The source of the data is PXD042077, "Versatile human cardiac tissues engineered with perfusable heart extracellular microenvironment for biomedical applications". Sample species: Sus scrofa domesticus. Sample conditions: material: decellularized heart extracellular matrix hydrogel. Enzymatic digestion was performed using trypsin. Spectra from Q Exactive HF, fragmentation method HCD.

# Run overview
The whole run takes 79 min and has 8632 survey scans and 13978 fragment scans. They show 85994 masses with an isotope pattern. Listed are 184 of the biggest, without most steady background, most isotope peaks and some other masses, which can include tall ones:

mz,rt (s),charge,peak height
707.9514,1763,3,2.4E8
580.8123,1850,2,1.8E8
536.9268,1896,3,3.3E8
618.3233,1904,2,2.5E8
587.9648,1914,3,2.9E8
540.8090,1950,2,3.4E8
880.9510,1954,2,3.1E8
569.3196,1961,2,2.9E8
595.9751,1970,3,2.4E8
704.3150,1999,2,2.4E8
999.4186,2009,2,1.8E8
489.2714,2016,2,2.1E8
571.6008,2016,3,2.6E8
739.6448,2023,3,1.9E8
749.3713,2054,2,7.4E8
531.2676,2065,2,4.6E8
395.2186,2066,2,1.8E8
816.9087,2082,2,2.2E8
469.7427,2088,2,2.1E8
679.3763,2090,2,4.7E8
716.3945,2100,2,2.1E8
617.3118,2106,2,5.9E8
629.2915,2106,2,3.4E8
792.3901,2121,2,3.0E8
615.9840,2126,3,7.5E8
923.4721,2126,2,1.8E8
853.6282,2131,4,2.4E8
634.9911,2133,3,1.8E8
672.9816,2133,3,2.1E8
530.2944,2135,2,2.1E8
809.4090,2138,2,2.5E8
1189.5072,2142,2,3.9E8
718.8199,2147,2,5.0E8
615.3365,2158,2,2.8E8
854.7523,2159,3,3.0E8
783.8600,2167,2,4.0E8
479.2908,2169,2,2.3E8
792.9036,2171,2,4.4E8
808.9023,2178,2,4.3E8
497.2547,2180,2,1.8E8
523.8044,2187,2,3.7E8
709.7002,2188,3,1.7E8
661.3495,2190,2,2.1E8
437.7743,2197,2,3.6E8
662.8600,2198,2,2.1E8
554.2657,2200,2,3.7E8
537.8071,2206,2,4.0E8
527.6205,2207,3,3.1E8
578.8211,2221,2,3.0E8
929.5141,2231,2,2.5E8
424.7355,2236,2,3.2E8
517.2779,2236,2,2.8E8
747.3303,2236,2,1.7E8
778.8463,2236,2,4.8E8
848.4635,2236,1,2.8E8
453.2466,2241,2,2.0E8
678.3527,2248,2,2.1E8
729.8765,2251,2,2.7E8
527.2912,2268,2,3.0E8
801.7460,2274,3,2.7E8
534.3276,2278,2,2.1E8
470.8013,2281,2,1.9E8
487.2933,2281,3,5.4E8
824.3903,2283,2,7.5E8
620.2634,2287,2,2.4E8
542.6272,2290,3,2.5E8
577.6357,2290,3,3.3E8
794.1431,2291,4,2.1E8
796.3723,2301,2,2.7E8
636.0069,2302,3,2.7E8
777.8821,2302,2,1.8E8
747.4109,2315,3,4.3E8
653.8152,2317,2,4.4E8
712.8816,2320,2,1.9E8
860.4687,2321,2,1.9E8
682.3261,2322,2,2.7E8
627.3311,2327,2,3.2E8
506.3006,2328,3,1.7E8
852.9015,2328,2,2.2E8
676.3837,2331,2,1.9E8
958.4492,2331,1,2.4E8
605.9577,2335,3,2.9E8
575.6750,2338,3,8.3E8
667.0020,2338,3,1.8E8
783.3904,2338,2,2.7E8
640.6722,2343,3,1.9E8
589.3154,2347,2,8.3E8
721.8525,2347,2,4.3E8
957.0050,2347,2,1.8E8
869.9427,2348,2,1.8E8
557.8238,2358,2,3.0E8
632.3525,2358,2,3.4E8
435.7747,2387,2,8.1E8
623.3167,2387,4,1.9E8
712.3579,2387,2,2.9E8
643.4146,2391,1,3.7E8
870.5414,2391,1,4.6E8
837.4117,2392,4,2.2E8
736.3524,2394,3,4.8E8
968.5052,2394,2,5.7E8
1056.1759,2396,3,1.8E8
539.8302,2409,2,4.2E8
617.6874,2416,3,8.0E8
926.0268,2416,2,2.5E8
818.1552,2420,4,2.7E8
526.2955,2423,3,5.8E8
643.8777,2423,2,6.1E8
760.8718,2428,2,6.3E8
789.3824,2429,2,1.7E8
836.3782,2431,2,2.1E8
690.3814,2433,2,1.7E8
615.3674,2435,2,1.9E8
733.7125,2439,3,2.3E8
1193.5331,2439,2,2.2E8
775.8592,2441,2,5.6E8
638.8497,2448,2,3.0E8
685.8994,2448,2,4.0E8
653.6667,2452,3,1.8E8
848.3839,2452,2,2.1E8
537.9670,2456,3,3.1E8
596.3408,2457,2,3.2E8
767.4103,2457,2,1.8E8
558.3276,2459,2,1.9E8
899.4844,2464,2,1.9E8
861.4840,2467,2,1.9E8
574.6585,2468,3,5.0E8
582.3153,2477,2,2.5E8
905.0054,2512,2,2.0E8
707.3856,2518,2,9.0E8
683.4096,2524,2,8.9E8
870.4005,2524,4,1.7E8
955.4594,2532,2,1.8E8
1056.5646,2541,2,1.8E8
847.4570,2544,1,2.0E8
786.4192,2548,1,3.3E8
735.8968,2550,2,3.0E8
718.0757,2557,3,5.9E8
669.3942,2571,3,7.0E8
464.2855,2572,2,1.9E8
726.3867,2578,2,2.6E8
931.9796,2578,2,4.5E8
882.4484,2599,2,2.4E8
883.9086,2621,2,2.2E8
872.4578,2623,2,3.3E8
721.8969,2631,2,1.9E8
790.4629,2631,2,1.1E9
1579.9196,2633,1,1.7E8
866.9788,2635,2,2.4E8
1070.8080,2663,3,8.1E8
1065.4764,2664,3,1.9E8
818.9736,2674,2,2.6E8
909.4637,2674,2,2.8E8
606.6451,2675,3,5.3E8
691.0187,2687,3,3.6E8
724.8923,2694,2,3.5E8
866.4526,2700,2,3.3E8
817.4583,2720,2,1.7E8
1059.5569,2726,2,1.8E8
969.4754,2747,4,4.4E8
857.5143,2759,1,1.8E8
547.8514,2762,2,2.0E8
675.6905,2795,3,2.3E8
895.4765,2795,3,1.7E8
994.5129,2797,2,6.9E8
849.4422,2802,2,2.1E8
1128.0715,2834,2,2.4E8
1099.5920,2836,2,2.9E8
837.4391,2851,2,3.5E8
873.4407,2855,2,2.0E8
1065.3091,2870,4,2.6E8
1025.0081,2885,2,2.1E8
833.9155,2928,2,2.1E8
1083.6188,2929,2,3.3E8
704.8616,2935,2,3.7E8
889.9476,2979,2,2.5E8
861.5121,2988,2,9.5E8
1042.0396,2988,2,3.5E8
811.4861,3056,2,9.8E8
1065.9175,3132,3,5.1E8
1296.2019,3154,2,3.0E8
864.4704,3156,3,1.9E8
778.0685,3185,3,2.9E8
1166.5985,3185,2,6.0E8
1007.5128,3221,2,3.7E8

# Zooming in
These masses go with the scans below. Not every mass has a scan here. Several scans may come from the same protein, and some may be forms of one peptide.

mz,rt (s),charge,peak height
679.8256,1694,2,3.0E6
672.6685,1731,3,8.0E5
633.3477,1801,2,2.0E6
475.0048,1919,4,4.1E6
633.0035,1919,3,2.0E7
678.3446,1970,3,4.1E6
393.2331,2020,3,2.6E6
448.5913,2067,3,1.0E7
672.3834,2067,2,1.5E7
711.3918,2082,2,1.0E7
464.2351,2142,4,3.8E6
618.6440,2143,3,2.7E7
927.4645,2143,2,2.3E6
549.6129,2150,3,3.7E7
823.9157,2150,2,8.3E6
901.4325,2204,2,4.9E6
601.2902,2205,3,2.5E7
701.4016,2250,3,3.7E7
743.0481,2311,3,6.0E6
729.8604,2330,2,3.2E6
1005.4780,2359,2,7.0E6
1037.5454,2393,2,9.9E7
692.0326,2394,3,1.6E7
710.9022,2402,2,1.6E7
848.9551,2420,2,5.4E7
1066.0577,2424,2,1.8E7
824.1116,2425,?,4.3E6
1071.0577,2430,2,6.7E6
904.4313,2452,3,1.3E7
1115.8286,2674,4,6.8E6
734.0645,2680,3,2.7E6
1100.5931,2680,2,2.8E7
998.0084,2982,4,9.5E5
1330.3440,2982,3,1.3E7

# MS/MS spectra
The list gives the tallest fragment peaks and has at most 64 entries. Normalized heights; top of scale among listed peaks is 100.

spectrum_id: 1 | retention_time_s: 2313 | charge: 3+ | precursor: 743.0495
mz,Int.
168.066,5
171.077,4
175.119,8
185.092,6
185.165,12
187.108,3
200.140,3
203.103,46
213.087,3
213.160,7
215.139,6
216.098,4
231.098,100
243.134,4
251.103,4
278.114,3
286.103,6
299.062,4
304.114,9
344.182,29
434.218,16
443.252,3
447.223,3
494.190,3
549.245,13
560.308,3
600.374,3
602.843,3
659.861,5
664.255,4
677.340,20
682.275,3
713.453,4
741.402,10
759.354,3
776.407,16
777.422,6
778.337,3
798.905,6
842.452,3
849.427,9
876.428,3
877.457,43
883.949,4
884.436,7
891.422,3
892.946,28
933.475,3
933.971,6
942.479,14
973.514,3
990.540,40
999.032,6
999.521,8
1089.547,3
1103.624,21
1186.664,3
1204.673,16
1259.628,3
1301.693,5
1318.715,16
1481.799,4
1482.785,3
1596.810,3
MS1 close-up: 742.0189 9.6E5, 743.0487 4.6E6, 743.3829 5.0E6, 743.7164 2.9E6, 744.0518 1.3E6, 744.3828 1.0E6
Peak labels: 175.119: y(1), 185.165: IV-CO internal, 187.108: VS internal, 203.103: a(2), 213.087: b(2)-H2O, 213.160: IV internal, 215.139: TL internal, 216.098: NT internal, 231.098: b(2), 243.134: EI internal, 278.114: YN internal, 286.103: STD-H2O internal, 304.114: STD internal, 344.182: b(3), 434.218: y(3), 443.252: b(4), 494.190: TDYN internal, 549.245: y(4), 602.843: y(10)²⁺, 659.861: y(11)²⁺, 677.340: y(5), 776.407: y(6), 798.905: y(13)²⁺, 849.427: y(14)²⁺, 877.457: y(7), 883.949: y(15)-H2O²⁺, 884.436: y(15)-NH3²⁺, 892.946: y(15)²⁺, 933.475: y(16)-H2O²⁺, 933.971: y(16)-NH3²⁺, 942.479: y(16)²⁺, 973.514: y(8)-NH3, 990.540: y(8), 1103.624: y(9), 1186.664: y(10)-H2O, 1204.673: y(10), 1301.693: y(11)-NH3, 1318.715: y(11), 1596.810: y(13)
ID: TEIVSTDYNTLLTVKDC(+57.02)VR, probability 99%
Protein: Titin (A0A8D0P1X1)

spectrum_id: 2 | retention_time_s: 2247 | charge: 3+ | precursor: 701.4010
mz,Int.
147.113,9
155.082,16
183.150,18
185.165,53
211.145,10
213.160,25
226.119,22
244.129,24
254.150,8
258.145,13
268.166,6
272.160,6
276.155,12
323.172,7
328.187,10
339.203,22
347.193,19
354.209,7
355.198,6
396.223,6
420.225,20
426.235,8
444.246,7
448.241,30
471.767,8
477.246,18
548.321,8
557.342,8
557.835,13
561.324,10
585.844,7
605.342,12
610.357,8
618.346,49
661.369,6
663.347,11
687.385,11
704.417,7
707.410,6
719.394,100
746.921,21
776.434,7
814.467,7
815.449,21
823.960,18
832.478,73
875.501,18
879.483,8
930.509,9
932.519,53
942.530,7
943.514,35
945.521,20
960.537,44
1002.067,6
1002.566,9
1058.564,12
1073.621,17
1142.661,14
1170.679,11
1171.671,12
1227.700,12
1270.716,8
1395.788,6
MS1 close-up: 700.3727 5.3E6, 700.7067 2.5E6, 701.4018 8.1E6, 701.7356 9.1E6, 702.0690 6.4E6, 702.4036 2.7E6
Peak labels: 147.113: y(1), 155.082: PG internal, 183.150: PL-CO internal, 185.165: a(2), 211.145: PL internal, 213.160: b(2), 226.119: PAG internal, 244.129: DK internal, 258.145: y(2)-H2O, 268.166: b(5)-H2O²⁺, 272.160: y(5)-H2O²⁺, 276.155: y(2), 323.172: GPPA internal, 328.187: b(3), 339.203: PLQ internal, 347.193: y(3), 354.209: b(7)²⁺, 396.223: GPLQ internal, 420.225: PGPPA internal, 448.241: y(4), 471.767: y(9)-H2O²⁺, 477.246: PGPPAG internal, 561.324: y(5), 585.844: y(11)²⁺, 605.342: y(12)-H2O²⁺, 610.357: b(6), 618.346: y(6), 707.410: b(7), 719.394: y(7), 746.921: y(15)²⁺, 814.467: y(8)-H2O, 815.449: y(8)-NH3, 823.960: y(17)²⁺, 832.478: y(8), 875.501: b(9), 932.519: b(10), 942.530: y(9)-H2O, 943.514: y(9)-NH3, 945.521: y(19)²⁺, 960.537: y(9), 1002.067: y(20)²⁺, 1002.566: y(20)²⁺ M+1, 1073.621: y(10), 1142.661: b(12), 1170.679: y(11), 1227.700: y(12), 1270.716: b(13), 1395.788: y(14)
ID: VLDKPGPPAGPLQITGLTAEK, probability 99%
Protein: Titin (A0A8D0P1X1)

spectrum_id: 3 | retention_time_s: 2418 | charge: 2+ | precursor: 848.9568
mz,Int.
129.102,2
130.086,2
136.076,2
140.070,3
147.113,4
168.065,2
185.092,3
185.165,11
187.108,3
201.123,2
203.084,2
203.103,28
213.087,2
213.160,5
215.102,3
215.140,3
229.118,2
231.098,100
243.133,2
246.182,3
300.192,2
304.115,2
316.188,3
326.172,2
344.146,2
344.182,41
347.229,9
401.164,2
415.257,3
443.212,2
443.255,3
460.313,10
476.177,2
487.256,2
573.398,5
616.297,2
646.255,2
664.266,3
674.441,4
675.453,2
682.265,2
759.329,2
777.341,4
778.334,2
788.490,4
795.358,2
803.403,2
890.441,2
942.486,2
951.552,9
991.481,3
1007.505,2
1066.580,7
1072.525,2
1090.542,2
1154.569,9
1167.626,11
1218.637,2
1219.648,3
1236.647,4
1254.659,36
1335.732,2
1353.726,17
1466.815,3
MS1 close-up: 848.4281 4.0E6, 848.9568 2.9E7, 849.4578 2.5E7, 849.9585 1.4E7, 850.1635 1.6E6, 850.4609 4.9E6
Relative to scan 1, this peptide measures about 530.23 Da lighter. Shared peaks include that scan's b(2), b(3) and b(4). Moved by the same mass: that scan's y(5) to 147.113 (y(1) here), y(6) to 246.182 (y(2) here), y(7) to 347.229 (y(3) here), y(8) to 460.313 (y(4) here), y(9) to 573.398 (y(5) here).
Peak labels: 129.102: y(1)-H2O, 130.086: y(1)-NH3, 136.076: imm(Y), 147.113: y(1), 185.165: IV-CO internal, 187.108: VS internal, 201.123: TV internal, 203.103: a(2), 213.087: b(2)-H2O, 213.160: IV internal, 215.140: TL internal, 231.098: b(2), 243.133: EI internal, 246.182: y(2), 300.192: IVS internal, 304.115: STD internal, 316.188: a(3), 326.172: b(3)-H2O, 344.182: b(3), 347.229: y(3), 415.257: a(4), 443.255: b(4), 460.313: y(4), 573.398: y(5), 674.441: y(6), 788.490: y(7), 951.552: y(8), 1066.580: y(9), 1167.626: y(10), 1236.647: y(11)-H2O, 1254.659: y(11), 1353.726: y(12), 1466.815: y(13)
ID: TEIVSTDYNTLLTVK, probability 99%
Protein: Titin (A0A8D0P1X1)
Looks chimeric with: VDIDVPDVNIEGPDAK, 2+, precursor 848.43. Ions: 215.102: b(2), 443.212: b(4), 616.297: y(6), 942.486: y(9), 1154.569: y(11)

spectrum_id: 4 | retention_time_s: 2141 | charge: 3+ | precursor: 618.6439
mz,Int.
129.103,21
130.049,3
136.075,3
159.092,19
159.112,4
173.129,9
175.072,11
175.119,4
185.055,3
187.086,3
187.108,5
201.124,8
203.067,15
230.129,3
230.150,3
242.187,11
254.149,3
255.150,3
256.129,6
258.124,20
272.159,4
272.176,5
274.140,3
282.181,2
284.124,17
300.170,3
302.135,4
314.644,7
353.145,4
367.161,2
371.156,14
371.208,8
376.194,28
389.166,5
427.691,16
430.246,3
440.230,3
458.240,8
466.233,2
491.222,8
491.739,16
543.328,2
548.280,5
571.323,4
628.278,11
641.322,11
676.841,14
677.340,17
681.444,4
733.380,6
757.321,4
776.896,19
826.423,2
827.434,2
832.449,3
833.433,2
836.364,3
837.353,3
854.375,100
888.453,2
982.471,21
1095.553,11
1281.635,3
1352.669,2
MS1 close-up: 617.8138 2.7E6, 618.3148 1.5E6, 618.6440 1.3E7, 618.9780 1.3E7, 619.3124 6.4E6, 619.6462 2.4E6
Peak labels: 159.092: imm(W), 159.112: SV-CO internal, 173.129: SL-CO internal, 175.072: a(2), 175.119: y(1), 185.055: b(2)-H2O, 187.108: SV internal, 201.124: SL internal, 203.067: b(2), 230.129: AW-CO internal, 242.187: LK internal, 254.149: SLA-H2O internal, 258.124: AW internal, 272.159: SLA internal, 272.176: WL-CO internal, 274.140: a(3), 284.124: b(3)-H2O, 300.170: WL internal, 302.135: b(3), 314.644: y(6)²⁺, 371.156: b(4)-H2O, 371.208: LAW internal, 376.194: y(4), 389.166: b(4), 427.691: y(8)²⁺, 458.240: SLAW internal, 491.222: y(5), 491.739: y(9)²⁺, 548.280: y(10)²⁺, 628.278: y(6), 641.322: y(11)²⁺, 676.841: y(12)²⁺, 677.340: y(12)²⁺ M+1, 733.380: y(13)²⁺, 757.321: y(7), 776.896: y(14)²⁺, 836.364: y(8)-H2O, 837.353: y(8)-NH3, 854.375: y(8), 982.471: y(9), 1095.553: y(10), 1281.635: y(11), 1352.669: y(12)
ID: DSVSLAWLKPEHDGGSR, probability 99%
Protein: Titin (A0A8D0P1X1)

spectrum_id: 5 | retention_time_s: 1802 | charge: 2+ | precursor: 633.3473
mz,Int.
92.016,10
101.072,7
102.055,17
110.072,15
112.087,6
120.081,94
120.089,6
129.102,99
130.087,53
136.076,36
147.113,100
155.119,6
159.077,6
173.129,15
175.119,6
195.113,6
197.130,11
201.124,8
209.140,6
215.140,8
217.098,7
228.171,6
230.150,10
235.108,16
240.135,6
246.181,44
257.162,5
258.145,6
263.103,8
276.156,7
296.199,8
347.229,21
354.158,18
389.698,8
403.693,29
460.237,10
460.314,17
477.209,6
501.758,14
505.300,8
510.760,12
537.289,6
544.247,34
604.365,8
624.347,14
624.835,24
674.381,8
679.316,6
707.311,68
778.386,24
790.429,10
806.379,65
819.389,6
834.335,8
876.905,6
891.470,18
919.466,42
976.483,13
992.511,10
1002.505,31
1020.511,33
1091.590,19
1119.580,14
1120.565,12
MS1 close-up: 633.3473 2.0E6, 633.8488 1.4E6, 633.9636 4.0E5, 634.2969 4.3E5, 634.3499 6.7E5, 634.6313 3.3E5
Peak labels: 101.072: imm(Q), 112.087: imm(R-NH3), 129.102: y(1)-H2O, 130.087: y(1)-NH3, 136.076: imm(Y), 147.113: y(1), 173.129: TV-CO internal, 197.130: LT-H2O internal, 201.124: TV internal, 215.140: LT internal, 228.171: y(2)-H2O, 246.181: y(2), 347.229: y(3), 354.158: b(6)²⁺, 403.693: b(7)²⁺, 460.237: b(8)²⁺, 460.314: y(4), 501.758: b(9)-H2O²⁺, 510.760: b(9)²⁺, 544.247: b(5), 624.347: prec-H2O²⁺, 624.835: prec-NH3²⁺, 679.316: a(6), 707.311: b(6), 778.386: a(7), 806.379: b(7), 891.470: a(8), 919.466: b(8), 992.511: a(9), 1002.505: b(9)-H2O, 1020.511: b(9), 1091.590: a(10), 1119.580: b(10)
ID: RDSGQYVLTVK, probability 99%
Protein: Titin (A0A8D0P1X1)

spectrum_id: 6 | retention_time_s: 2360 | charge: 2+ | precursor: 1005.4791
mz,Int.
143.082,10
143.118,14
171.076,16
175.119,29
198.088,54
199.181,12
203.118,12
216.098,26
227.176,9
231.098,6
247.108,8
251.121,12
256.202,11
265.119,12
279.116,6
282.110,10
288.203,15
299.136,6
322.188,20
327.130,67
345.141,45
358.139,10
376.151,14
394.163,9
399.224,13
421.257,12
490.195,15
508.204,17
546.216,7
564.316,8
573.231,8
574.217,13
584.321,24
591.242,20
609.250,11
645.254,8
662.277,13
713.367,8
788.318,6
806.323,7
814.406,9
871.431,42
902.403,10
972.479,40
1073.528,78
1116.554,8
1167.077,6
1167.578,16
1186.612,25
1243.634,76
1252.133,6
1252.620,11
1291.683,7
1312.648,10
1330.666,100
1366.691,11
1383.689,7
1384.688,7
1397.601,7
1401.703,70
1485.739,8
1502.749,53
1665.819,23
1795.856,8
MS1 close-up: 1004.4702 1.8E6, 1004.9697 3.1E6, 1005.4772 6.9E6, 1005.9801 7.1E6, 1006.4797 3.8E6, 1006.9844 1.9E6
Peak labels: 175.119: y(1), 198.088: b(2)-H2O, 216.098: b(2), 231.098: TE internal, 247.108: YT-H2O internal, 265.119: YT internal, 322.188: y(2), 327.130: b(3)-H2O, 345.141: b(3), 376.151: TEY-H2O internal, 394.163: TEY internal, 421.257: y(3), 490.195: b(4)-H2O, 508.204: b(4), 584.321: y(4), 591.242: b(5)-H2O, 609.250: b(5), 662.277: b(6)-H2O, 713.367: y(5), 814.406: y(6), 871.431: y(7), 972.479: y(8), 1073.528: y(9), 1186.612: y(10), 1243.634: y(11), 1312.648: y(12)-H2O, 1330.666: y(12), 1383.689: y(13)-H2O, 1384.688: y(13)-NH3, 1401.703: y(13), 1502.749: y(14), 1665.819: y(15)
ID: (+57.02)-GTEYTASGLTTGTEYVFR, probability 70%
Protein: Titin (A0A8D0P1X1), if the peptide is right

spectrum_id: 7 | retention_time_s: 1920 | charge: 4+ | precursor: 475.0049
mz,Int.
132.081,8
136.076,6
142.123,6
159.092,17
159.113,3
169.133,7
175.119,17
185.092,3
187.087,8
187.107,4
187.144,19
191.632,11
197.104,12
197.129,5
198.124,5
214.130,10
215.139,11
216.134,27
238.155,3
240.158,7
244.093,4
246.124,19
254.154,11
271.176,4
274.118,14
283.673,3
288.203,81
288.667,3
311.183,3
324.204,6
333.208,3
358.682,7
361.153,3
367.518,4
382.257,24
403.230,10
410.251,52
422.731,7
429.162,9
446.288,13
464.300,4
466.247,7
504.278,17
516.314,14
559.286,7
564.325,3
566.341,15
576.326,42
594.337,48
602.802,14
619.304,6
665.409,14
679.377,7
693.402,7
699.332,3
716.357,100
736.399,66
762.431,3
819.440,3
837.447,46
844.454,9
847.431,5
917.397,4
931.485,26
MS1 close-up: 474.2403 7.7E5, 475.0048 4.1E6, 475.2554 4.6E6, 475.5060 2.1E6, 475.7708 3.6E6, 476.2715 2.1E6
Peak labels: 159.092: imm(W), 159.113: SV-CO internal, 169.133: PV-CO internal, 175.119: y(1), 185.092: PS internal, 187.107: SV internal, 197.104: b(2)-NH3, 197.129: PV internal, 198.124: SK-H2O internal, 214.130: b(2), 216.134: SK internal, 246.124: SW-CO internal, 254.154: b(5)²⁺, 271.176: y(2)-NH3, 274.118: SW internal, 288.203: y(2), 288.667: b(6)-H2O²⁺, 311.183: b(3), 358.682: y(6)²⁺, 361.153: SWS internal, 382.257: a(4), 403.230: y(3), 410.251: b(4), 422.731: y(7)²⁺, 429.162: PDTD internal, 466.247: y(8)²⁺, 504.278: y(4), 559.286: y(9)²⁺, 566.341: a(6), 576.326: b(6)-H2O, 594.337: b(6), 602.802: y(10)²⁺, 619.304: y(5), 665.409: a(7), 693.402: b(7), 699.332: y(6)-NH3, 716.357: y(6), 762.431: b(8)-H2O, 844.454: y(7), 931.485: y(8)
ID: GRPVPSVSWSKPDTDLR, probability 99%
Protein: Titin (A0A8D0P1X1)

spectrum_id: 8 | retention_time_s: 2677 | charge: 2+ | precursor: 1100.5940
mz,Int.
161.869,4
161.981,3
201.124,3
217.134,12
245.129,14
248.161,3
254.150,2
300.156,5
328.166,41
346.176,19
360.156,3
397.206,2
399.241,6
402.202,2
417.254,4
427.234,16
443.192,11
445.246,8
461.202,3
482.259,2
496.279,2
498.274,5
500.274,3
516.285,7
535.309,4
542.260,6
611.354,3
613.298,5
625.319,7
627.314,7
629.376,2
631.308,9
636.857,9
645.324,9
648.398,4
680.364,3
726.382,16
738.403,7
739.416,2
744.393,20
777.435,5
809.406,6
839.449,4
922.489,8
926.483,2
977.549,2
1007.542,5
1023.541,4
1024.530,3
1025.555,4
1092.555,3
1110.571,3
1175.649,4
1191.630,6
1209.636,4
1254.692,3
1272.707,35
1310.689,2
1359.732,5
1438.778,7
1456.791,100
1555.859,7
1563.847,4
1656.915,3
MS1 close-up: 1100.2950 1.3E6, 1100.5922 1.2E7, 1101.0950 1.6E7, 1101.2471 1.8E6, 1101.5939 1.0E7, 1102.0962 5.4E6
Peak labels: 201.124: TV internal, 217.134: PF-CO internal, 245.129: PF internal, 248.161: y(2), 300.156: b(3), 328.166: PFT-H2O internal, 346.176: PFT internal, 360.156: DPF internal, 397.206: b(4), 445.246: PFTV internal, 461.202: DPFT internal, 496.279: PPTSL internal, 535.309: y(5), 625.319: PPTSLE internal, 627.314: b(6)-H2O, 636.857: y(12)²⁺, 645.324: b(6), 648.398: y(6), 726.382: b(7)-H2O, 744.393: b(7), 777.435: y(7), 977.549: y(9), 1175.649: y(11), 1254.692: y(12)-H2O, 1272.707: y(12), 1359.732: y(13), 1438.778: y(14)-H2O, 1456.791: y(14), 1555.859: y(15), 1656.915: y(16)
ID: ALDPFTVPSPPTSLEITSVTK, probability 99%
Protein: Titin (A0A8D0P1X1)

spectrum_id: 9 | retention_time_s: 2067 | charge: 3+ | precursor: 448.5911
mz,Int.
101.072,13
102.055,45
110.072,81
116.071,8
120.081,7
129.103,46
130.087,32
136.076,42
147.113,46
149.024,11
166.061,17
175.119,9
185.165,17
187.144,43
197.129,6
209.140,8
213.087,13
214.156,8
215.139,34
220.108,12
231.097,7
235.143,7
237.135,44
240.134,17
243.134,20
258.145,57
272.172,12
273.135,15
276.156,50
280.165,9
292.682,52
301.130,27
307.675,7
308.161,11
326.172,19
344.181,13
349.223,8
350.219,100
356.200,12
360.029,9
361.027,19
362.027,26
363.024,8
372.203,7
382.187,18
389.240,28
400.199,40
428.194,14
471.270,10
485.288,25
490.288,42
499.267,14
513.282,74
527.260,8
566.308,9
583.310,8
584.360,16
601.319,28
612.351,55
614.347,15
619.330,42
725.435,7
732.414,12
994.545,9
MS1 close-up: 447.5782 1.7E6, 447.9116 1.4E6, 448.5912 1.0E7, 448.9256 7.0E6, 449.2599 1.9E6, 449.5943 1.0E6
Peak labels: 102.055: imm(E), 110.072: imm(H), 129.103: y(1)-H2O, 130.087: y(1)-NH3, 136.076: imm(Y), 147.113: y(1), 185.165: a(2), 187.144: TL-CO internal, 197.129: TL-H2O internal, 213.087: ET-H2O internal, 215.139: TL internal, 231.097: ET internal, 237.135: y(4)-NH3²⁺, 243.134: IE internal, 258.145: y(2)-H2O, 273.135: HY-CO internal, 276.156: y(2), 301.130: HY internal, 326.172: IET-H2O internal, 344.181: IET internal, 350.219: b(3), 389.240: y(3), 400.199: VHY internal, 485.288: a(4), 490.288: y(4), 499.267: VHYV internal, 513.282: b(4), 566.308: y(9)²⁺, 584.360: a(5), 601.319: y(5)-H2O, 612.351: b(5), 619.330: y(5), 725.435: b(6), 732.414: y(6), 994.545: y(8)
ID: IVHYVIETLEK, probability 99%
Protein: Titin (A0A8D0P1X1)

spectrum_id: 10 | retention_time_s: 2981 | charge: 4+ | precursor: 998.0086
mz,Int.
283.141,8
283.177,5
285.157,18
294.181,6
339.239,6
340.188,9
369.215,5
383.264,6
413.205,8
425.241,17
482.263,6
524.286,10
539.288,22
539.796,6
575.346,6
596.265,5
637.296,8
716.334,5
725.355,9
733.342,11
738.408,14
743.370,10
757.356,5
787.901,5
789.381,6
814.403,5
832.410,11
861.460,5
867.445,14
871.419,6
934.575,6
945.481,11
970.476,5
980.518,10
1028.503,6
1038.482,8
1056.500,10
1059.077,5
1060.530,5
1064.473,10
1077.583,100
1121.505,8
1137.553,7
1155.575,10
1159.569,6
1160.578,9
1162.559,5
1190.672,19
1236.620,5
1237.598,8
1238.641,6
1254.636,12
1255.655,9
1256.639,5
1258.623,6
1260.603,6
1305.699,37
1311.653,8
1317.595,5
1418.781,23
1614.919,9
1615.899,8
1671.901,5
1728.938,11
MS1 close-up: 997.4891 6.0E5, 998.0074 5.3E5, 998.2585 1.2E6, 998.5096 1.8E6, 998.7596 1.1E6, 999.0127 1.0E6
Peak labels: 285.157: b(3), 340.188: PLE internal, 369.215: GPIT internal, 413.205: PSEV internal, 425.241: PVID internal, 482.263: y(8)-NH3²⁺, 524.286: b(6)-H2O, 539.288: y(9)²⁺, 575.346: y(5), 725.355: b(8)-H2O, 733.342: PLEYTE internal, 738.408: y(6), 743.370: b(8), 867.445: y(7), 980.518: y(8), 1028.503: a(11), 1038.482: b(11)-H2O, 1056.500: b(11), 1077.583: y(9), 1137.553: b(12)-H2O, 1155.575: b(12), 1190.672: y(10), 1236.620: b(13)-H2O, 1237.598: b(13)-NH3, 1254.636: b(13), 1305.699: y(11), 1311.653: b(14), 1418.781: y(12), 1614.919: y(14), 1671.901: y(15), 1728.938: y(16)
ID: NAVGSISNPSEVVGPITC(+57.02)IDSYGGPVIDLPLEYTEVVK, probability 90%
Protein: Titin (A0A8D0P1X1)

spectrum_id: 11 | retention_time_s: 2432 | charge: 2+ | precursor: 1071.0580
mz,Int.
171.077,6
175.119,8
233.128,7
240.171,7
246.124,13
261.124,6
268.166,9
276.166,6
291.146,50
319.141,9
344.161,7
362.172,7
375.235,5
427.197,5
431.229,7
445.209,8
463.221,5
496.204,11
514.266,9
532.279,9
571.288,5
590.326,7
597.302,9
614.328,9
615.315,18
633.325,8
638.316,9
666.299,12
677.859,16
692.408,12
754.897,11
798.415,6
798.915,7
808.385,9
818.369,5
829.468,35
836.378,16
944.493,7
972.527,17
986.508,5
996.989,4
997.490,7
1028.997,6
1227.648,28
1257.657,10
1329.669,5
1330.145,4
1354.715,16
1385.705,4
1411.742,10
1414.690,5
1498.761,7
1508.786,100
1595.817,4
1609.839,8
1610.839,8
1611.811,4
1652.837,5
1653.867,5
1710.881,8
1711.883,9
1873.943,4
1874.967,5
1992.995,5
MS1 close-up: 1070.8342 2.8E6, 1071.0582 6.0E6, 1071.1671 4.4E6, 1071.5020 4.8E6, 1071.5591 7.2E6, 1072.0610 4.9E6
Peak labels: 175.119: y(1), 233.128: PY-CO internal, 240.171: a(2), 261.124: PY internal, 268.166: b(2), 276.166: y(2), 344.161: PYT-H2O internal, 362.172: PYT internal, 375.235: y(3), 431.229: b(3), 463.221: PYTT internal, 514.266: b(4)-H2O, 532.279: b(4), 590.326: y(5), 615.315: b(5)-H2O, 633.325: b(5), 677.859: y(12)²⁺, 754.897: y(14)²⁺, 972.527: y(8), 1257.657: y(11), 1354.715: y(12), 1411.742: y(13), 1508.786: y(14), 1609.839: y(15), 1610.839: y(15) M+1, 1652.837: b(15), 1710.881: y(16), 1711.883: y(16) M+1, 1873.943: y(17)
ID: (+57.02)-LPYTTPGPPSTPWVTNVTR, probability 65%
Protein: Titin (A0A8D0P1X1), if the peptide is right

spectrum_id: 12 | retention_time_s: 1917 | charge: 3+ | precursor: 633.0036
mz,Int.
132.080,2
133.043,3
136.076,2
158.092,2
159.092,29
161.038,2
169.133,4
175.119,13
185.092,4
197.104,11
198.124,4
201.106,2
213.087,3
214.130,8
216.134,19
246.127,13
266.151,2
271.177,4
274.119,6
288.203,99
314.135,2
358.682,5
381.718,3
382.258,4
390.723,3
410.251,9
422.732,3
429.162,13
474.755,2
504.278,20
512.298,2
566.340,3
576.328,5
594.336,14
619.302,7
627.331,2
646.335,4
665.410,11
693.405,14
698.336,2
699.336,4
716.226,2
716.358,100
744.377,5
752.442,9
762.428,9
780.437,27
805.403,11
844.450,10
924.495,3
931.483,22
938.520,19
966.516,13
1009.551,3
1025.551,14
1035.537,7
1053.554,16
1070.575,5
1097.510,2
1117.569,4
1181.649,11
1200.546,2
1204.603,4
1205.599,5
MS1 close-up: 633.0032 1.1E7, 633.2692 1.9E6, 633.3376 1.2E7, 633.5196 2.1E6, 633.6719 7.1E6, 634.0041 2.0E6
The same neutral mass as scan 7, at another charge and at about the same time. The peaks in common include that scan's y(2), y(4), y(5), y(6), y(6)²⁺, y(7), y(7)²⁺ and y(8).
Peak labels: 158.092: y(1)-NH3, 159.092: imm(W), 175.119: y(1), 185.092: PS internal, 197.104: b(2)-NH3, 198.124: SK-H2O internal, 213.087: PD internal, 214.130: b(2), 216.134: SK internal, 271.177: y(2)-NH3, 274.119: SW internal, 288.203: y(2), 314.135: PDT internal, 358.682: y(6)²⁺, 381.718: b(8)-H2O²⁺, 382.258: a(4), 390.723: b(8)²⁺, 410.251: b(4), 422.732: y(7)²⁺, 429.162: PDTD internal, 474.755: b(9)-H2O²⁺, 504.278: y(4), 566.340: a(6), 576.328: b(6)-H2O, 594.336: b(6), 619.302: y(5), 627.331: prec-NH3³⁺, 665.410: a(7), 693.405: b(7), 699.336: y(6)-NH3, 716.358: y(6), 744.377: y(13)²⁺, 752.442: a(8), 762.428: b(8)-H2O, 780.437: b(8), 805.403: b(15)²⁺, 844.450: y(7), 931.483: y(8), 938.520: a(9), 966.516: b(9), 1025.551: a(10), 1035.537: b(10)-H2O, 1053.554: b(10), 1117.569: y(9), 1181.649: b(11), 1204.603: y(10), 1205.599: y(10) M+1
ID: GRPVPSVSWSKPDTDLR, probability 99%
Protein: Titin (A0A8D0P1X1)

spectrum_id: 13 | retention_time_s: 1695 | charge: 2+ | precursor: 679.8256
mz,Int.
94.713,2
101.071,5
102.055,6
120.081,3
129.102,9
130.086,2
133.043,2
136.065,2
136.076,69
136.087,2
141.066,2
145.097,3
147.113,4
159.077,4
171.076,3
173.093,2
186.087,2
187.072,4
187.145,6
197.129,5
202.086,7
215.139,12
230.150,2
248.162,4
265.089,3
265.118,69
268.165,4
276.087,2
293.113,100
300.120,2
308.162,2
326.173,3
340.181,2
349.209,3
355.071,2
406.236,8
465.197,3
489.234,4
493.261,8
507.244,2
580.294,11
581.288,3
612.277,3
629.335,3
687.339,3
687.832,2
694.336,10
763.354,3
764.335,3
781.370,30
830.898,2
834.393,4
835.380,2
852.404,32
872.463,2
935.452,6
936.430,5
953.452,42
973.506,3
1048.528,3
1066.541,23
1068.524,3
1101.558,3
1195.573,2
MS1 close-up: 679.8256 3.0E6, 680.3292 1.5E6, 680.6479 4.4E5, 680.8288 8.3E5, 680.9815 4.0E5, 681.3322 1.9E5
Peak labels: 102.055: imm(E), 129.102: y(1)-H2O, 130.086: y(1)-NH3, 136.076: imm(Y), 141.066: AS-H2O internal, 145.097: TA-CO internal, 147.113: y(1), 159.077: AS internal, 173.093: TA internal, 187.145: IT-CO internal, 197.129: IT-H2O internal, 215.139: IT internal, 230.150: y(2)-H2O, 248.162: y(2), 265.118: a(2), 293.113: b(2), 349.209: y(3), 489.234: b(4)-H2O, 493.261: y(5), 507.244: b(4), 580.294: y(6), 694.336: y(7), 763.354: y(8)-H2O, 764.335: y(8)-NH3, 781.370: y(8), 834.393: y(9)-H2O, 835.380: y(9)-NH3, 852.404: y(9), 935.452: y(10)-H2O, 936.430: y(10)-NH3, 953.452: y(10), 1048.528: y(11)-H2O, 1066.541: y(11), 1195.573: y(12)
ID: YEITASNSSGTTK, probability 99%
Protein: Titin (A0A8D0P1X1)
Looks chimeric with: GEQGFM(+15.99)GNTGATGSVGDRGPK, 3+, precursor 680.31. Ions: 187.072: b(2), 629.335: y(6), 872.463: y(9), 973.506: y(10), 1101.558: y(12)

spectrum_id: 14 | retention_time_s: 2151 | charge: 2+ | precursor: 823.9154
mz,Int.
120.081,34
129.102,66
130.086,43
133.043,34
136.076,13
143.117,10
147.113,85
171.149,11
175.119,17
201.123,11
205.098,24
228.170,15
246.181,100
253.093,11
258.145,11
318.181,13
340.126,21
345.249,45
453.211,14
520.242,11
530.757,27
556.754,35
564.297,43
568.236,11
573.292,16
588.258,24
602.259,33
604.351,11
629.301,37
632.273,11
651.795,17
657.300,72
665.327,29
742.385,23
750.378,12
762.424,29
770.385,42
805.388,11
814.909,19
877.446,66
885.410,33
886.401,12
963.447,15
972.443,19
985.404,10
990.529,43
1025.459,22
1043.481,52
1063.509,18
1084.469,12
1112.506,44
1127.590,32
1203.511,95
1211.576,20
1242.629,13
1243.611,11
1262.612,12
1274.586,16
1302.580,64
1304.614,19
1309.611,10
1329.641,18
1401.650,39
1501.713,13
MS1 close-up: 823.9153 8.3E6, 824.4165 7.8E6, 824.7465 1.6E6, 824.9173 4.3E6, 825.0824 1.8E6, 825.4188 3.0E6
Peak labels: 120.081: imm(F), 129.102: y(1)-H2O, 130.086: y(1)-NH3, 133.043: imm(C(cam)), 147.113: y(1), 201.123: IS internal, 205.098: b(2), 228.170: y(2)-H2O, 246.181: y(2), 253.093: DH internal, 258.145: GIS internal, 318.181: b(3), 340.126: SDH internal, 345.249: y(3), 453.211: ISDH internal, 520.242: b(5), 564.297: y(10)²⁺, 602.259: b(11)²⁺, 604.351: y(5), 629.301: a(6), 651.795: b(12)²⁺, 657.300: b(6), 665.327: y(12)²⁺, 742.385: a(7), 750.378: y(14)²⁺, 762.424: y(7), 770.385: b(7), 814.909: prec-H2O²⁺, 877.446: y(8), 885.410: b(8), 972.443: b(9), 990.529: y(9), 1043.481: b(10), 1127.590: y(10), 1203.511: b(11), 1274.586: a(12), 1302.580: b(12), 1329.641: y(12), 1401.650: b(13)
ID: FGISDHIDSAC(+57.02)VVVK, probability 99%
Protein: Titin (A0A8D0P1X1)

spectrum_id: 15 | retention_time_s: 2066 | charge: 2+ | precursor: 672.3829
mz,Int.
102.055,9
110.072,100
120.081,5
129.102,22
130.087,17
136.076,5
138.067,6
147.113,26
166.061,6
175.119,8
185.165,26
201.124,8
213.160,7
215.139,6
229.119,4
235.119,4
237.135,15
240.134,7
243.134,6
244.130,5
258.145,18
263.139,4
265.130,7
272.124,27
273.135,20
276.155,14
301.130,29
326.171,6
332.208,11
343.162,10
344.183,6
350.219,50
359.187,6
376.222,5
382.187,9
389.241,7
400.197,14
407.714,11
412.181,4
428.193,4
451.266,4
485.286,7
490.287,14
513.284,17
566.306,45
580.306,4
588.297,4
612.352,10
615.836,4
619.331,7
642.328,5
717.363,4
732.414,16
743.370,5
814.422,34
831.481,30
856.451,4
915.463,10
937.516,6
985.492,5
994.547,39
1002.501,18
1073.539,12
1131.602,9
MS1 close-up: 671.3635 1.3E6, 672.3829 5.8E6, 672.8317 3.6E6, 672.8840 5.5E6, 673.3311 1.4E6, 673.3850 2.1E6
Same neutral mass as scan 9, at another charge and at about the same time. Recurring here: that scan's y(1), y(2), y(3), y(4), y(5), y(6), y(8) and y(9)²⁺.
Peak labels: 102.055: imm(E), 110.072: imm(H), 129.102: y(1)-H2O, 130.087: y(1)-NH3, 136.076: imm(Y), 147.113: y(1), 185.165: a(2), 213.160: b(2), 215.139: TL internal, 237.135: VH internal, 243.134: IE internal, 258.145: y(2)-H2O, 263.139: YV internal, 273.135: HY-CO internal, 276.155: y(2), 301.130: HY internal, 326.171: IET-H2O internal, 332.208: b(3)-H2O, 344.183: IET internal, 350.219: b(3), 376.222: YVI internal, 389.241: y(3), 400.197: VHY internal, 485.286: a(4), 490.287: y(4), 513.284: b(4), 566.306: y(9)²⁺, 612.352: b(5), 615.836: y(10)²⁺, 619.331: y(5), 732.414: y(6), 831.481: y(7), 937.516: b(8)-H2O, 994.547: y(8), 1131.602: y(9)
ID: IVHYVIETLEK, probability 99%
Protein: Titin (A0A8D0P1X1)

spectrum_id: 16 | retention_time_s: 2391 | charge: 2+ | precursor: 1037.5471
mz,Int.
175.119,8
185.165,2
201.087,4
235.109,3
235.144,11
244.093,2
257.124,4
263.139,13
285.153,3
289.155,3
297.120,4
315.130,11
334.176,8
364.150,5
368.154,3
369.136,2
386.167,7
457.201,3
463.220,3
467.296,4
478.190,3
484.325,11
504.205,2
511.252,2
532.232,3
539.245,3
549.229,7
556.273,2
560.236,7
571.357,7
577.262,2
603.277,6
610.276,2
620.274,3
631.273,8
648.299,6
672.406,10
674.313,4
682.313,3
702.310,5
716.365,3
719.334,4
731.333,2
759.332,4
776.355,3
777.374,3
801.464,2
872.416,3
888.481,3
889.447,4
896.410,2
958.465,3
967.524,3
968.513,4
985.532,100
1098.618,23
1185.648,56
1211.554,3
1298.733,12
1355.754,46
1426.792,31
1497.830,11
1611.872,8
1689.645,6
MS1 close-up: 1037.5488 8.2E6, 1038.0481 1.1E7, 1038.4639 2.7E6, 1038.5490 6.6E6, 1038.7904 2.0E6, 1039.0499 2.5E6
Peak labels: 175.119: y(1), 201.087: AE internal, 235.109: YA internal, 235.144: a(2), 244.093: EN internal, 257.124: NAA internal, 263.139: b(2), 297.120: AEN-H2O internal, 315.130: AEN internal, 334.176: b(3), 364.150: YAE internal, 386.167: AENA internal, 463.220: b(4), 467.296: y(4)-NH3, 478.190: YAEN internal, 484.325: y(4), 560.236: b(5)-NH3, 571.357: y(5), 577.262: b(5), 631.273: b(6)-NH3, 648.299: b(6), 672.406: y(6), 702.310: b(7)-NH3, 719.334: b(7), 759.332: b(8)-NH3, 776.355: b(8), 872.416: b(9)-NH3, 888.481: y(8), 889.447: b(9), 958.465: b(10)-H2O, 967.524: y(9)-H2O, 968.513: y(9)-NH3, 985.532: y(9), 1098.618: y(10), 1185.648: y(11), 1298.733: y(12), 1355.754: y(13), 1426.792: y(14), 1497.830: y(15), 1611.872: y(16)
ID: VYAENAAGLSLPSETSPLVR, probability 99%
Protein: Titin (A0A8D0P1X1)

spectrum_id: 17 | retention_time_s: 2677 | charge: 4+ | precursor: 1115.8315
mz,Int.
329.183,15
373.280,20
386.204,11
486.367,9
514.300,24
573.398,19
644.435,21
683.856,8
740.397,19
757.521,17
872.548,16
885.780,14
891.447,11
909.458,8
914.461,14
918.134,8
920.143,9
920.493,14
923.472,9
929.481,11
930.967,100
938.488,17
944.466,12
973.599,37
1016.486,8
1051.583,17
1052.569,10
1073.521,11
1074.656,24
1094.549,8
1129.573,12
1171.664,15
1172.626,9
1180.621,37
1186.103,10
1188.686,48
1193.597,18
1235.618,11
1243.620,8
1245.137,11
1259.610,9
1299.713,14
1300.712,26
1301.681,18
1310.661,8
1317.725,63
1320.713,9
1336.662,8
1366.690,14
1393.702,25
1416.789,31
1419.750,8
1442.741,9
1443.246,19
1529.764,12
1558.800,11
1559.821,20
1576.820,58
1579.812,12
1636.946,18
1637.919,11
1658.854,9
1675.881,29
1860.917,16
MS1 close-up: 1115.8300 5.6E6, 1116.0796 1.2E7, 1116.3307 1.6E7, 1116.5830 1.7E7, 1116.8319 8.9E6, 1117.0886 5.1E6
Peak labels: 329.183: b(4), 373.280: y(3), 386.204: b(5), 486.367: y(4), 514.300: b(6), 573.398: y(5), 644.435: y(6), 683.856: b(13)²⁺, 740.397: b(8), 757.521: y(7), 872.548: y(8), 891.447: b(24)³⁺, 920.493: b(10)-H2O, 938.488: b(10), 944.466: b(17)²⁺, 973.599: y(9), 1051.583: b(11), 1074.656: y(10), 1129.573: b(20)²⁺, 1171.664: y(11)-NH3, 1180.621: b(12), 1188.686: y(11), 1193.597: b(21)²⁺, 1235.618: b(22)-NH3²⁺, 1299.713: y(12)-H2O, 1300.712: y(12)-NH3, 1317.725: y(12), 1336.662: b(24)²⁺, 1366.690: b(13), 1393.702: y(25)-NH3²⁺, 1416.789: y(13), 1442.741: b(26)²⁺, 1443.246: b(26)²⁺ M+1, 1529.764: b(14), 1558.800: y(14)-H2O, 1559.821: y(14)-NH3, 1576.820: y(14), 1658.854: y(15)-NH3, 1675.881: y(15)
ID: AGISGKPEPTIEWYKDDKELQTNALVC(+57.02)VENTTDLASILIK, probability 99%
Protein: Titin (A0A8D0P1X1)

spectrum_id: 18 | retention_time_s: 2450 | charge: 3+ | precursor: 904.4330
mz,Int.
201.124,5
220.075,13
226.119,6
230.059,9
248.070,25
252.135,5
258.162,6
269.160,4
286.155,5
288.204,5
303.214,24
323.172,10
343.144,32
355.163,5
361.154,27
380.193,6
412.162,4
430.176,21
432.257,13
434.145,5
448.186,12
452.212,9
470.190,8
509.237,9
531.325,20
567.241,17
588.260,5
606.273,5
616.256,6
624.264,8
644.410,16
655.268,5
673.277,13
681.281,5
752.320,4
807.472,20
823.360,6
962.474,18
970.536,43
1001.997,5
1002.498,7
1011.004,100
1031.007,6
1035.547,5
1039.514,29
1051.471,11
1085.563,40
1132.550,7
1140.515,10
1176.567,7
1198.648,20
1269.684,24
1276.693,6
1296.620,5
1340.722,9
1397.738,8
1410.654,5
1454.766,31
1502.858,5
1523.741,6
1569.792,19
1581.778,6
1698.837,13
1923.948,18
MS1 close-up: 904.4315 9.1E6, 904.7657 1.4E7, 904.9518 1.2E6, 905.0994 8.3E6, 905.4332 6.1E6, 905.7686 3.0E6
Peak labels: 201.124: SL internal, 220.075: a(2), 226.119: PQ internal, 230.059: b(2)-H2O, 248.070: b(2), 252.135: GPP internal, 303.214: y(2), 323.172: PPQ internal, 343.144: b(3)-H2O, 355.163: PQE internal, 361.154: b(3), 380.193: GPPQ internal, 430.176: b(4)-H2O, 432.257: y(3), 448.186: b(4), 452.212: PPQE internal, 470.190: PQED internal, 531.325: y(4), 567.241: PPQED internal, 616.256: b(5)-H2O, 624.264: PPQEDG internal, 644.410: y(5), 673.277: b(6)-H2O, 807.472: y(6), 962.474: y(17)²⁺, 970.536: y(7), 1001.997: y(18)-H2O²⁺, 1002.498: y(18)-NH3²⁺, 1011.004: y(18)²⁺, 1031.007: y(19)-NH3²⁺, 1039.514: y(19)²⁺, 1085.563: y(8), 1132.550: y(20)²⁺, 1198.648: y(9), 1269.684: y(10), 1340.722: y(11), 1397.738: y(12), 1454.766: y(13), 1569.792: y(14), 1698.837: y(15), 1923.948: y(17)
ID: C(+57.02)SLSWGPPQEDGGAAIDYYIVEKR, probability 99%
Protein: Titin (A0A8D0P1X1)

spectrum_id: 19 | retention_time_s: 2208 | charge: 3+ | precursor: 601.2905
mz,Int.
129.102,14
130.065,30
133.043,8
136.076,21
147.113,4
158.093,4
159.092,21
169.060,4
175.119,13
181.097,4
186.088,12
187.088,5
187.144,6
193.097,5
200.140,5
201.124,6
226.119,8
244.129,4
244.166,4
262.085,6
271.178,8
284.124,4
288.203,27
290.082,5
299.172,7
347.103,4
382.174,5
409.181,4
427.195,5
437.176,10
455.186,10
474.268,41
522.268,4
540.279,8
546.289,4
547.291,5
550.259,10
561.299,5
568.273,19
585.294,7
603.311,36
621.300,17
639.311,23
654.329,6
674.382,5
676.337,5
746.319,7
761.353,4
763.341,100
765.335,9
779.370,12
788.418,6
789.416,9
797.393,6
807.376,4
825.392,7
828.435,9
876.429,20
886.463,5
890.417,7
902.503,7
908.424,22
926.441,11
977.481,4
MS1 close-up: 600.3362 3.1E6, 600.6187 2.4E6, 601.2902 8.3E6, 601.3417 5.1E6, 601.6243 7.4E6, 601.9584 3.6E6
Peak labels: 133.043: imm(C(cam)), 158.093: y(1)-NH3, 159.092: imm(W), 175.119: y(1), 262.085: C(+57.02)E-CO internal, 271.178: y(2)-NH3, 288.203: y(2), 290.082: C(+57.02)E internal, 347.103: C(+57.02)EG internal, 382.174: y(6)²⁺, 427.195: a(4), 437.176: b(4)-H2O, 455.186: b(4), 474.268: y(4), 540.279: a(5), 550.259: b(5)-H2O, 568.273: b(5), 603.311: y(5), 621.300: b(6)-H2O, 639.311: b(6), 746.319: y(6)-NH3, 763.341: y(6), 797.393: a(7), 807.376: b(7)-H2O, 825.392: b(7), 876.429: y(7), 908.424: b(8)-H2O, 926.441: b(8), 977.481: y(8)
ID: ETSHLAWTIC(+57.02)EGELR, probability 99%
Protein: Titin (A0A8D0P1X1)

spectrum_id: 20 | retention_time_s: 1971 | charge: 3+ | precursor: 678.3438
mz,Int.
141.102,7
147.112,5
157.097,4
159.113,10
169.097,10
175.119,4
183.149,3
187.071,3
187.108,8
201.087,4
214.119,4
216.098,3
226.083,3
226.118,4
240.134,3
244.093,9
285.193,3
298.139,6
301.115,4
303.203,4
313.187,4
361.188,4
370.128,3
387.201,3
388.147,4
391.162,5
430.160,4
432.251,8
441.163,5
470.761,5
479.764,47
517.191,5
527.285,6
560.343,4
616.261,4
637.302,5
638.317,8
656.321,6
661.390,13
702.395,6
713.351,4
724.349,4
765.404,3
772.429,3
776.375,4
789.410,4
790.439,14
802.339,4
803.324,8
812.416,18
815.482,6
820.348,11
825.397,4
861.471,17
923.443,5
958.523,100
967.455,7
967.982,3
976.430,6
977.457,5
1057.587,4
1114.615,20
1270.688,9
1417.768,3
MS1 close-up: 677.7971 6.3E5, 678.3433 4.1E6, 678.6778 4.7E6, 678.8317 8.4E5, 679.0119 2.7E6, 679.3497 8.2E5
Peak labels: 147.112: y(1), 157.097: GV internal, 159.113: a(2), 169.097: b(2)-H2O, 187.071: GE internal, 187.108: b(2), 201.087: AE internal, 214.119: GVG internal, 216.098: EN-CO internal, 226.083: EN-H2O internal, 226.118: b(3)-H2O, 244.093: EN internal, 285.193: y(3)-H2O, 298.139: PAE internal, 301.115: GEN internal, 303.203: y(3), 313.187: GVGV internal, 361.188: FGVG internal, 387.201: y(7)-NH3²⁺, 388.147: SGEN internal, 391.162: NEF internal, 430.160: GENE internal, 432.251: y(4), 470.761: y(9)-H2O²⁺, 479.764: y(9)²⁺, 527.285: PAETK internal, 560.343: y(5), 616.261: b(6), 661.390: y(6), 765.404: y(15)-NH3²⁺, 772.429: y(7)-H2O, 790.439: y(7), 802.339: b(8)-H2O, 803.324: b(8)-NH3, 820.348: b(8), 861.471: y(8), 958.523: y(9), 976.430: b(10), 1057.587: y(10), 1114.615: y(11), 1270.688: y(13), 1417.768: y(14)
ID: VSGENEFGVGVPAETKEGVK, probability 99%
Protein: Titin (A0A8D0P1X1)

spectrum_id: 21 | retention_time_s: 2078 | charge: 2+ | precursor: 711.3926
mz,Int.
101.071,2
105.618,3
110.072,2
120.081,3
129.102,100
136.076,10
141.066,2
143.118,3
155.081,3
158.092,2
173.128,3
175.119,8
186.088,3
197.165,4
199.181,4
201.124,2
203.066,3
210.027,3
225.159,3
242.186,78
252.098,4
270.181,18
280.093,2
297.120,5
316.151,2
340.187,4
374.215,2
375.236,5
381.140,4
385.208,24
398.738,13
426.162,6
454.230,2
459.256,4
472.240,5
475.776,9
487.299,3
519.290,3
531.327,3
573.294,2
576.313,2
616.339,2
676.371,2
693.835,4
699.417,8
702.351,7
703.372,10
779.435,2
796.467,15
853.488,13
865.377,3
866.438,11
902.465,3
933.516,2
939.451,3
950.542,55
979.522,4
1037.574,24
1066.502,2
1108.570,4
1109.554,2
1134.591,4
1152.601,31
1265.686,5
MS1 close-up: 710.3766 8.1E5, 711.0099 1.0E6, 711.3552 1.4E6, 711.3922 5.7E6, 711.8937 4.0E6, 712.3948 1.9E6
Peak labels: 129.102: a(1), 155.081: PG internal, 158.092: y(1)-NH3, 173.128: VT-CO internal, 175.119: y(1), 201.124: VT internal, 203.066: DS internal, 242.186: a(2), 270.181: b(2), 316.151: LDS internal, 375.236: y(3), 385.208: b(3), 398.738: y(8)²⁺, 454.230: b(4)-H2O, 472.240: b(4), 475.776: y(10)²⁺, 519.290: y(11)²⁺, 531.327: y(5), 699.417: y(7), 779.435: y(8)-NH3, 796.467: y(8), 853.488: y(9), 933.516: y(10)-NH3, 950.542: y(10), 1037.574: y(11), 1134.591: y(12)-H2O, 1152.601: y(12), 1265.686: y(13)
ID: (+57.02)-VLDSPGPPAGVTVR, probability 85%
Protein: Titin (A0A8D0P1X1)

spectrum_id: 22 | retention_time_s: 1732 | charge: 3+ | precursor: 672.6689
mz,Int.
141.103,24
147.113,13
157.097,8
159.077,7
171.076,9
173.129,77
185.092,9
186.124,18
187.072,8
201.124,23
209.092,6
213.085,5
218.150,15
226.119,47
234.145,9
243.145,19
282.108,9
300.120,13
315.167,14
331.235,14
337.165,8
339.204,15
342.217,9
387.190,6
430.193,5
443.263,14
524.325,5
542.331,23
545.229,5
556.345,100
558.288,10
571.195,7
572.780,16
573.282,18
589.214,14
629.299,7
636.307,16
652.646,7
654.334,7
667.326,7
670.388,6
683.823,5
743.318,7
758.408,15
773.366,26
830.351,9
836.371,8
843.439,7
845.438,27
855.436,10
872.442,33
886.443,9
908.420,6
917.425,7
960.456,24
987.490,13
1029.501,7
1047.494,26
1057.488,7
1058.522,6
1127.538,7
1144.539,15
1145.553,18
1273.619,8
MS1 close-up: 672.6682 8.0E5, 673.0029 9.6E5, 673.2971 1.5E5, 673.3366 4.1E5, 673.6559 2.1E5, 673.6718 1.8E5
Peak labels: 147.113: y(1), 157.097: VG internal, 159.077: AS internal, 173.129: a(2), 185.092: PS internal, 201.124: b(2), 213.085: DP internal, 218.150: y(2), 226.119: PQ internal, 243.145: NK internal, 282.108: SDP-H2O internal, 300.120: SDP internal, 315.167: b(3), 331.235: y(3), 339.204: PQI internal, 342.217: NKV internal, 443.263: b(4), 524.325: b(5)-H2O, 542.331: b(5), 556.345: y(5), 572.780: y(11)²⁺, 573.282: y(11)²⁺ M+1, 589.214: PSDSSD internal, 670.388: b(7), 758.408: y(7), 845.438: y(8), 872.442: b(9), 960.456: y(9), 1047.494: y(10), 1127.538: y(11)-NH3, 1144.539: y(11), 1145.553: y(11) M+1
ID: SINKVGASDPSDSSDPQIAK, probability 99%
Protein: Titin (A0A8D0P1X1)

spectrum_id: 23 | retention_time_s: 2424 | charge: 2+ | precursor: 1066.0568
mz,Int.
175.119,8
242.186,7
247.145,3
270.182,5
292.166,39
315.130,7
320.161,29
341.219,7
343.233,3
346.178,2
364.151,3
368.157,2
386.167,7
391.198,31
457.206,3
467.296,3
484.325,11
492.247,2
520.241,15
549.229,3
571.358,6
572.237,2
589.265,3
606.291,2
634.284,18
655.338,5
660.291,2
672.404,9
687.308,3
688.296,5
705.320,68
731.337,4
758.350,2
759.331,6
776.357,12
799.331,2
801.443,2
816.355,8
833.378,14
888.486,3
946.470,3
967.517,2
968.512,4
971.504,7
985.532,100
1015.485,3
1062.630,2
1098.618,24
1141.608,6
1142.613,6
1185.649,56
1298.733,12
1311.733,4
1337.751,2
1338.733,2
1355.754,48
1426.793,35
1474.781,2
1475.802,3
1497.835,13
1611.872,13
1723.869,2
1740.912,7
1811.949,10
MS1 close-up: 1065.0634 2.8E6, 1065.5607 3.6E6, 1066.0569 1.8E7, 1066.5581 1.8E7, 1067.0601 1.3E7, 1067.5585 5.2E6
Relative to scan 16, this peptide measures about 57.02 Da heavier. Shared peaks include that scan's y(9), y(10), y(11), y(12), y(13), y(14), y(15) and y(16). Moved by the same mass: scan 16's b(2) to 320.161, b(3) to 391.198, b(4) to 520.241, b(5) to 634.284, b(6) to 705.320.
Peak labels: 175.119: y(1), 292.166: a(2), 315.130: AEN internal, 320.161: b(2), 364.151: YAE internal, 386.167: AENA internal, 391.198: b(3), 467.296: y(4)-NH3, 484.325: y(4), 492.247: a(4), 520.241: b(4), 571.358: y(5), 606.291: a(5), 634.284: b(5), 672.404: y(6), 687.308: b(6)-H2O, 688.296: b(6)-NH3, 705.320: b(6), 758.350: b(7)-H2O, 759.331: b(7)-NH3, 776.357: b(7), 801.443: y(7), 816.355: b(8)-NH3, 833.378: b(8), 888.486: y(8), 946.470: b(9), 967.517: y(9)-H2O, 968.512: y(9)-NH3, 985.532: y(9), 1015.485: b(10)-H2O, 1098.618: y(10), 1185.649: y(11), 1298.733: y(12), 1337.751: y(13)-H2O, 1338.733: y(13)-NH3, 1355.754: y(13), 1426.793: y(14), 1497.835: y(15), 1611.872: y(16), 1740.912: y(17), 1811.949: y(18)
ID: (+57.02)-VYAENAAGLSLPSETSPLVR, probability 55%
Protein: Titin (A0A8D0P1X1), if the peptide is right

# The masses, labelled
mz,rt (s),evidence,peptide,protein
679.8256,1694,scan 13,YEITASNSSGTTK,Titin (A0A8D0P1X1)
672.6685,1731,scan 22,SINKVGASDPSDSSDPQIAK,Titin (A0A8D0P1X1)
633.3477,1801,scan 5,RDSGQYVLTVK,Titin (A0A8D0P1X1)
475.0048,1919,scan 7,GRPVPSVSWSKPDTDLR,Titin (A0A8D0P1X1)
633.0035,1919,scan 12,GRPVPSVSWSKPDTDLR,Titin (A0A8D0P1X1)
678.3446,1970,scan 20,VSGENEFGVGVPAETKEGVK,Titin (A0A8D0P1X1)
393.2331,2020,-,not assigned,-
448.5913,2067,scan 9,IVHYVIETLEK,Titin (A0A8D0P1X1)
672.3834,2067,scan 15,IVHYVIETLEK,Titin (A0A8D0P1X1)
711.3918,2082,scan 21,(+57.02)-VLDSPGPPAGVTVR,Titin (A0A8D0P1X1)
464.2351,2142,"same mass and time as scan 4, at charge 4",DSVSLAWLKPEHDGGSR,Titin (A0A8D0P1X1)
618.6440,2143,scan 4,DSVSLAWLKPEHDGGSR,Titin (A0A8D0P1X1)
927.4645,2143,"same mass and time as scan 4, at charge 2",DSVSLAWLKPEHDGGSR,Titin (A0A8D0P1X1)
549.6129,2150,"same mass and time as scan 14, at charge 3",FGISDHIDSAC(+57.02)VVVK,Titin (A0A8D0P1X1)
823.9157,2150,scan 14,FGISDHIDSAC(+57.02)VVVK,Titin (A0A8D0P1X1)
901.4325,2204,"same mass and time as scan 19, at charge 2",ETSHLAWTIC(+57.02)EGELR,Titin (A0A8D0P1X1)
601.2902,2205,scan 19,ETSHLAWTIC(+57.02)EGELR,Titin (A0A8D0P1X1)
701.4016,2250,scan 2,VLDKPGPPAGPLQITGLTAEK,Titin (A0A8D0P1X1)
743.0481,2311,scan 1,TEIVSTDYNTLLTVKDC(+57.02)VR,Titin (A0A8D0P1X1)
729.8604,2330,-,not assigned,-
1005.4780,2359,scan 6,(+57.02)-GTEYTASGLTTGTEYVFR (uncertain),"Titin (A0A8D0P1X1), if the peptide is right"
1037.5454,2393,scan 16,VYAENAAGLSLPSETSPLVR,Titin (A0A8D0P1X1)
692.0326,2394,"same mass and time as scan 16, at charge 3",VYAENAAGLSLPSETSPLVR,Titin (A0A8D0P1X1)
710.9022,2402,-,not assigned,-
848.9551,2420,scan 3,TEIVSTDYNTLLTVK,Titin (A0A8D0P1X1)
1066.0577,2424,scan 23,(+57.02)-VYAENAAGLSLPSETSPLVR (uncertain),"Titin (A0A8D0P1X1), if the peptide is right"
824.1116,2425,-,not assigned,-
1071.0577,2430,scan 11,(+57.02)-LPYTTPGPPSTPWVTNVTR (uncertain),"Titin (A0A8D0P1X1), if the peptide is right"
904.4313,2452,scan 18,C(+57.02)SLSWGPPQEDGGAAIDYYIVEKR,Titin (A0A8D0P1X1)
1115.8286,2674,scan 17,AGISGKPEPTIEWYKDDKELQTNALVC(+57.02)VENTTDLASILIK,Titin (A0A8D0P1X1)
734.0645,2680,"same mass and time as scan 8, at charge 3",ALDPFTVPSPPTSLEITSVTK,Titin (A0A8D0P1X1)
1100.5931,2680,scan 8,ALDPFTVPSPPTSLEITSVTK,Titin (A0A8D0P1X1)
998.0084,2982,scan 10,NAVGSISNPSEVVGPITC(+57.02)IDSYGGPVIDLPLEYTEVVK,Titin (A0A8D0P1X1)
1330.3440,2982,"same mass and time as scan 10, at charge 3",NAVGSISNPSEVVGPITC(+57.02)IDSYGGPVIDLPLEYTEVVK,Titin (A0A8D0P1X1)

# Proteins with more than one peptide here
- Scans 1, 2, 3, 4, 5, 7, 8, 9, 10, 12, 13, 14, 15, 16, 17, 18, 19, 20, 21 and 22: 18 peptides of Titin (A0A8D0P1X1). These scans cover residues 19444-19473, 19487-19546, 19584-19604, 19665-19684, 19767-19786, 19820-19836, 19882-19895, 19959-19978, 19997-20024, 20155-20167, 20258-20272, 20454-20491 and 20502-20541 of its 27034 residues. Scans 6, 11 and 23 may belong here too.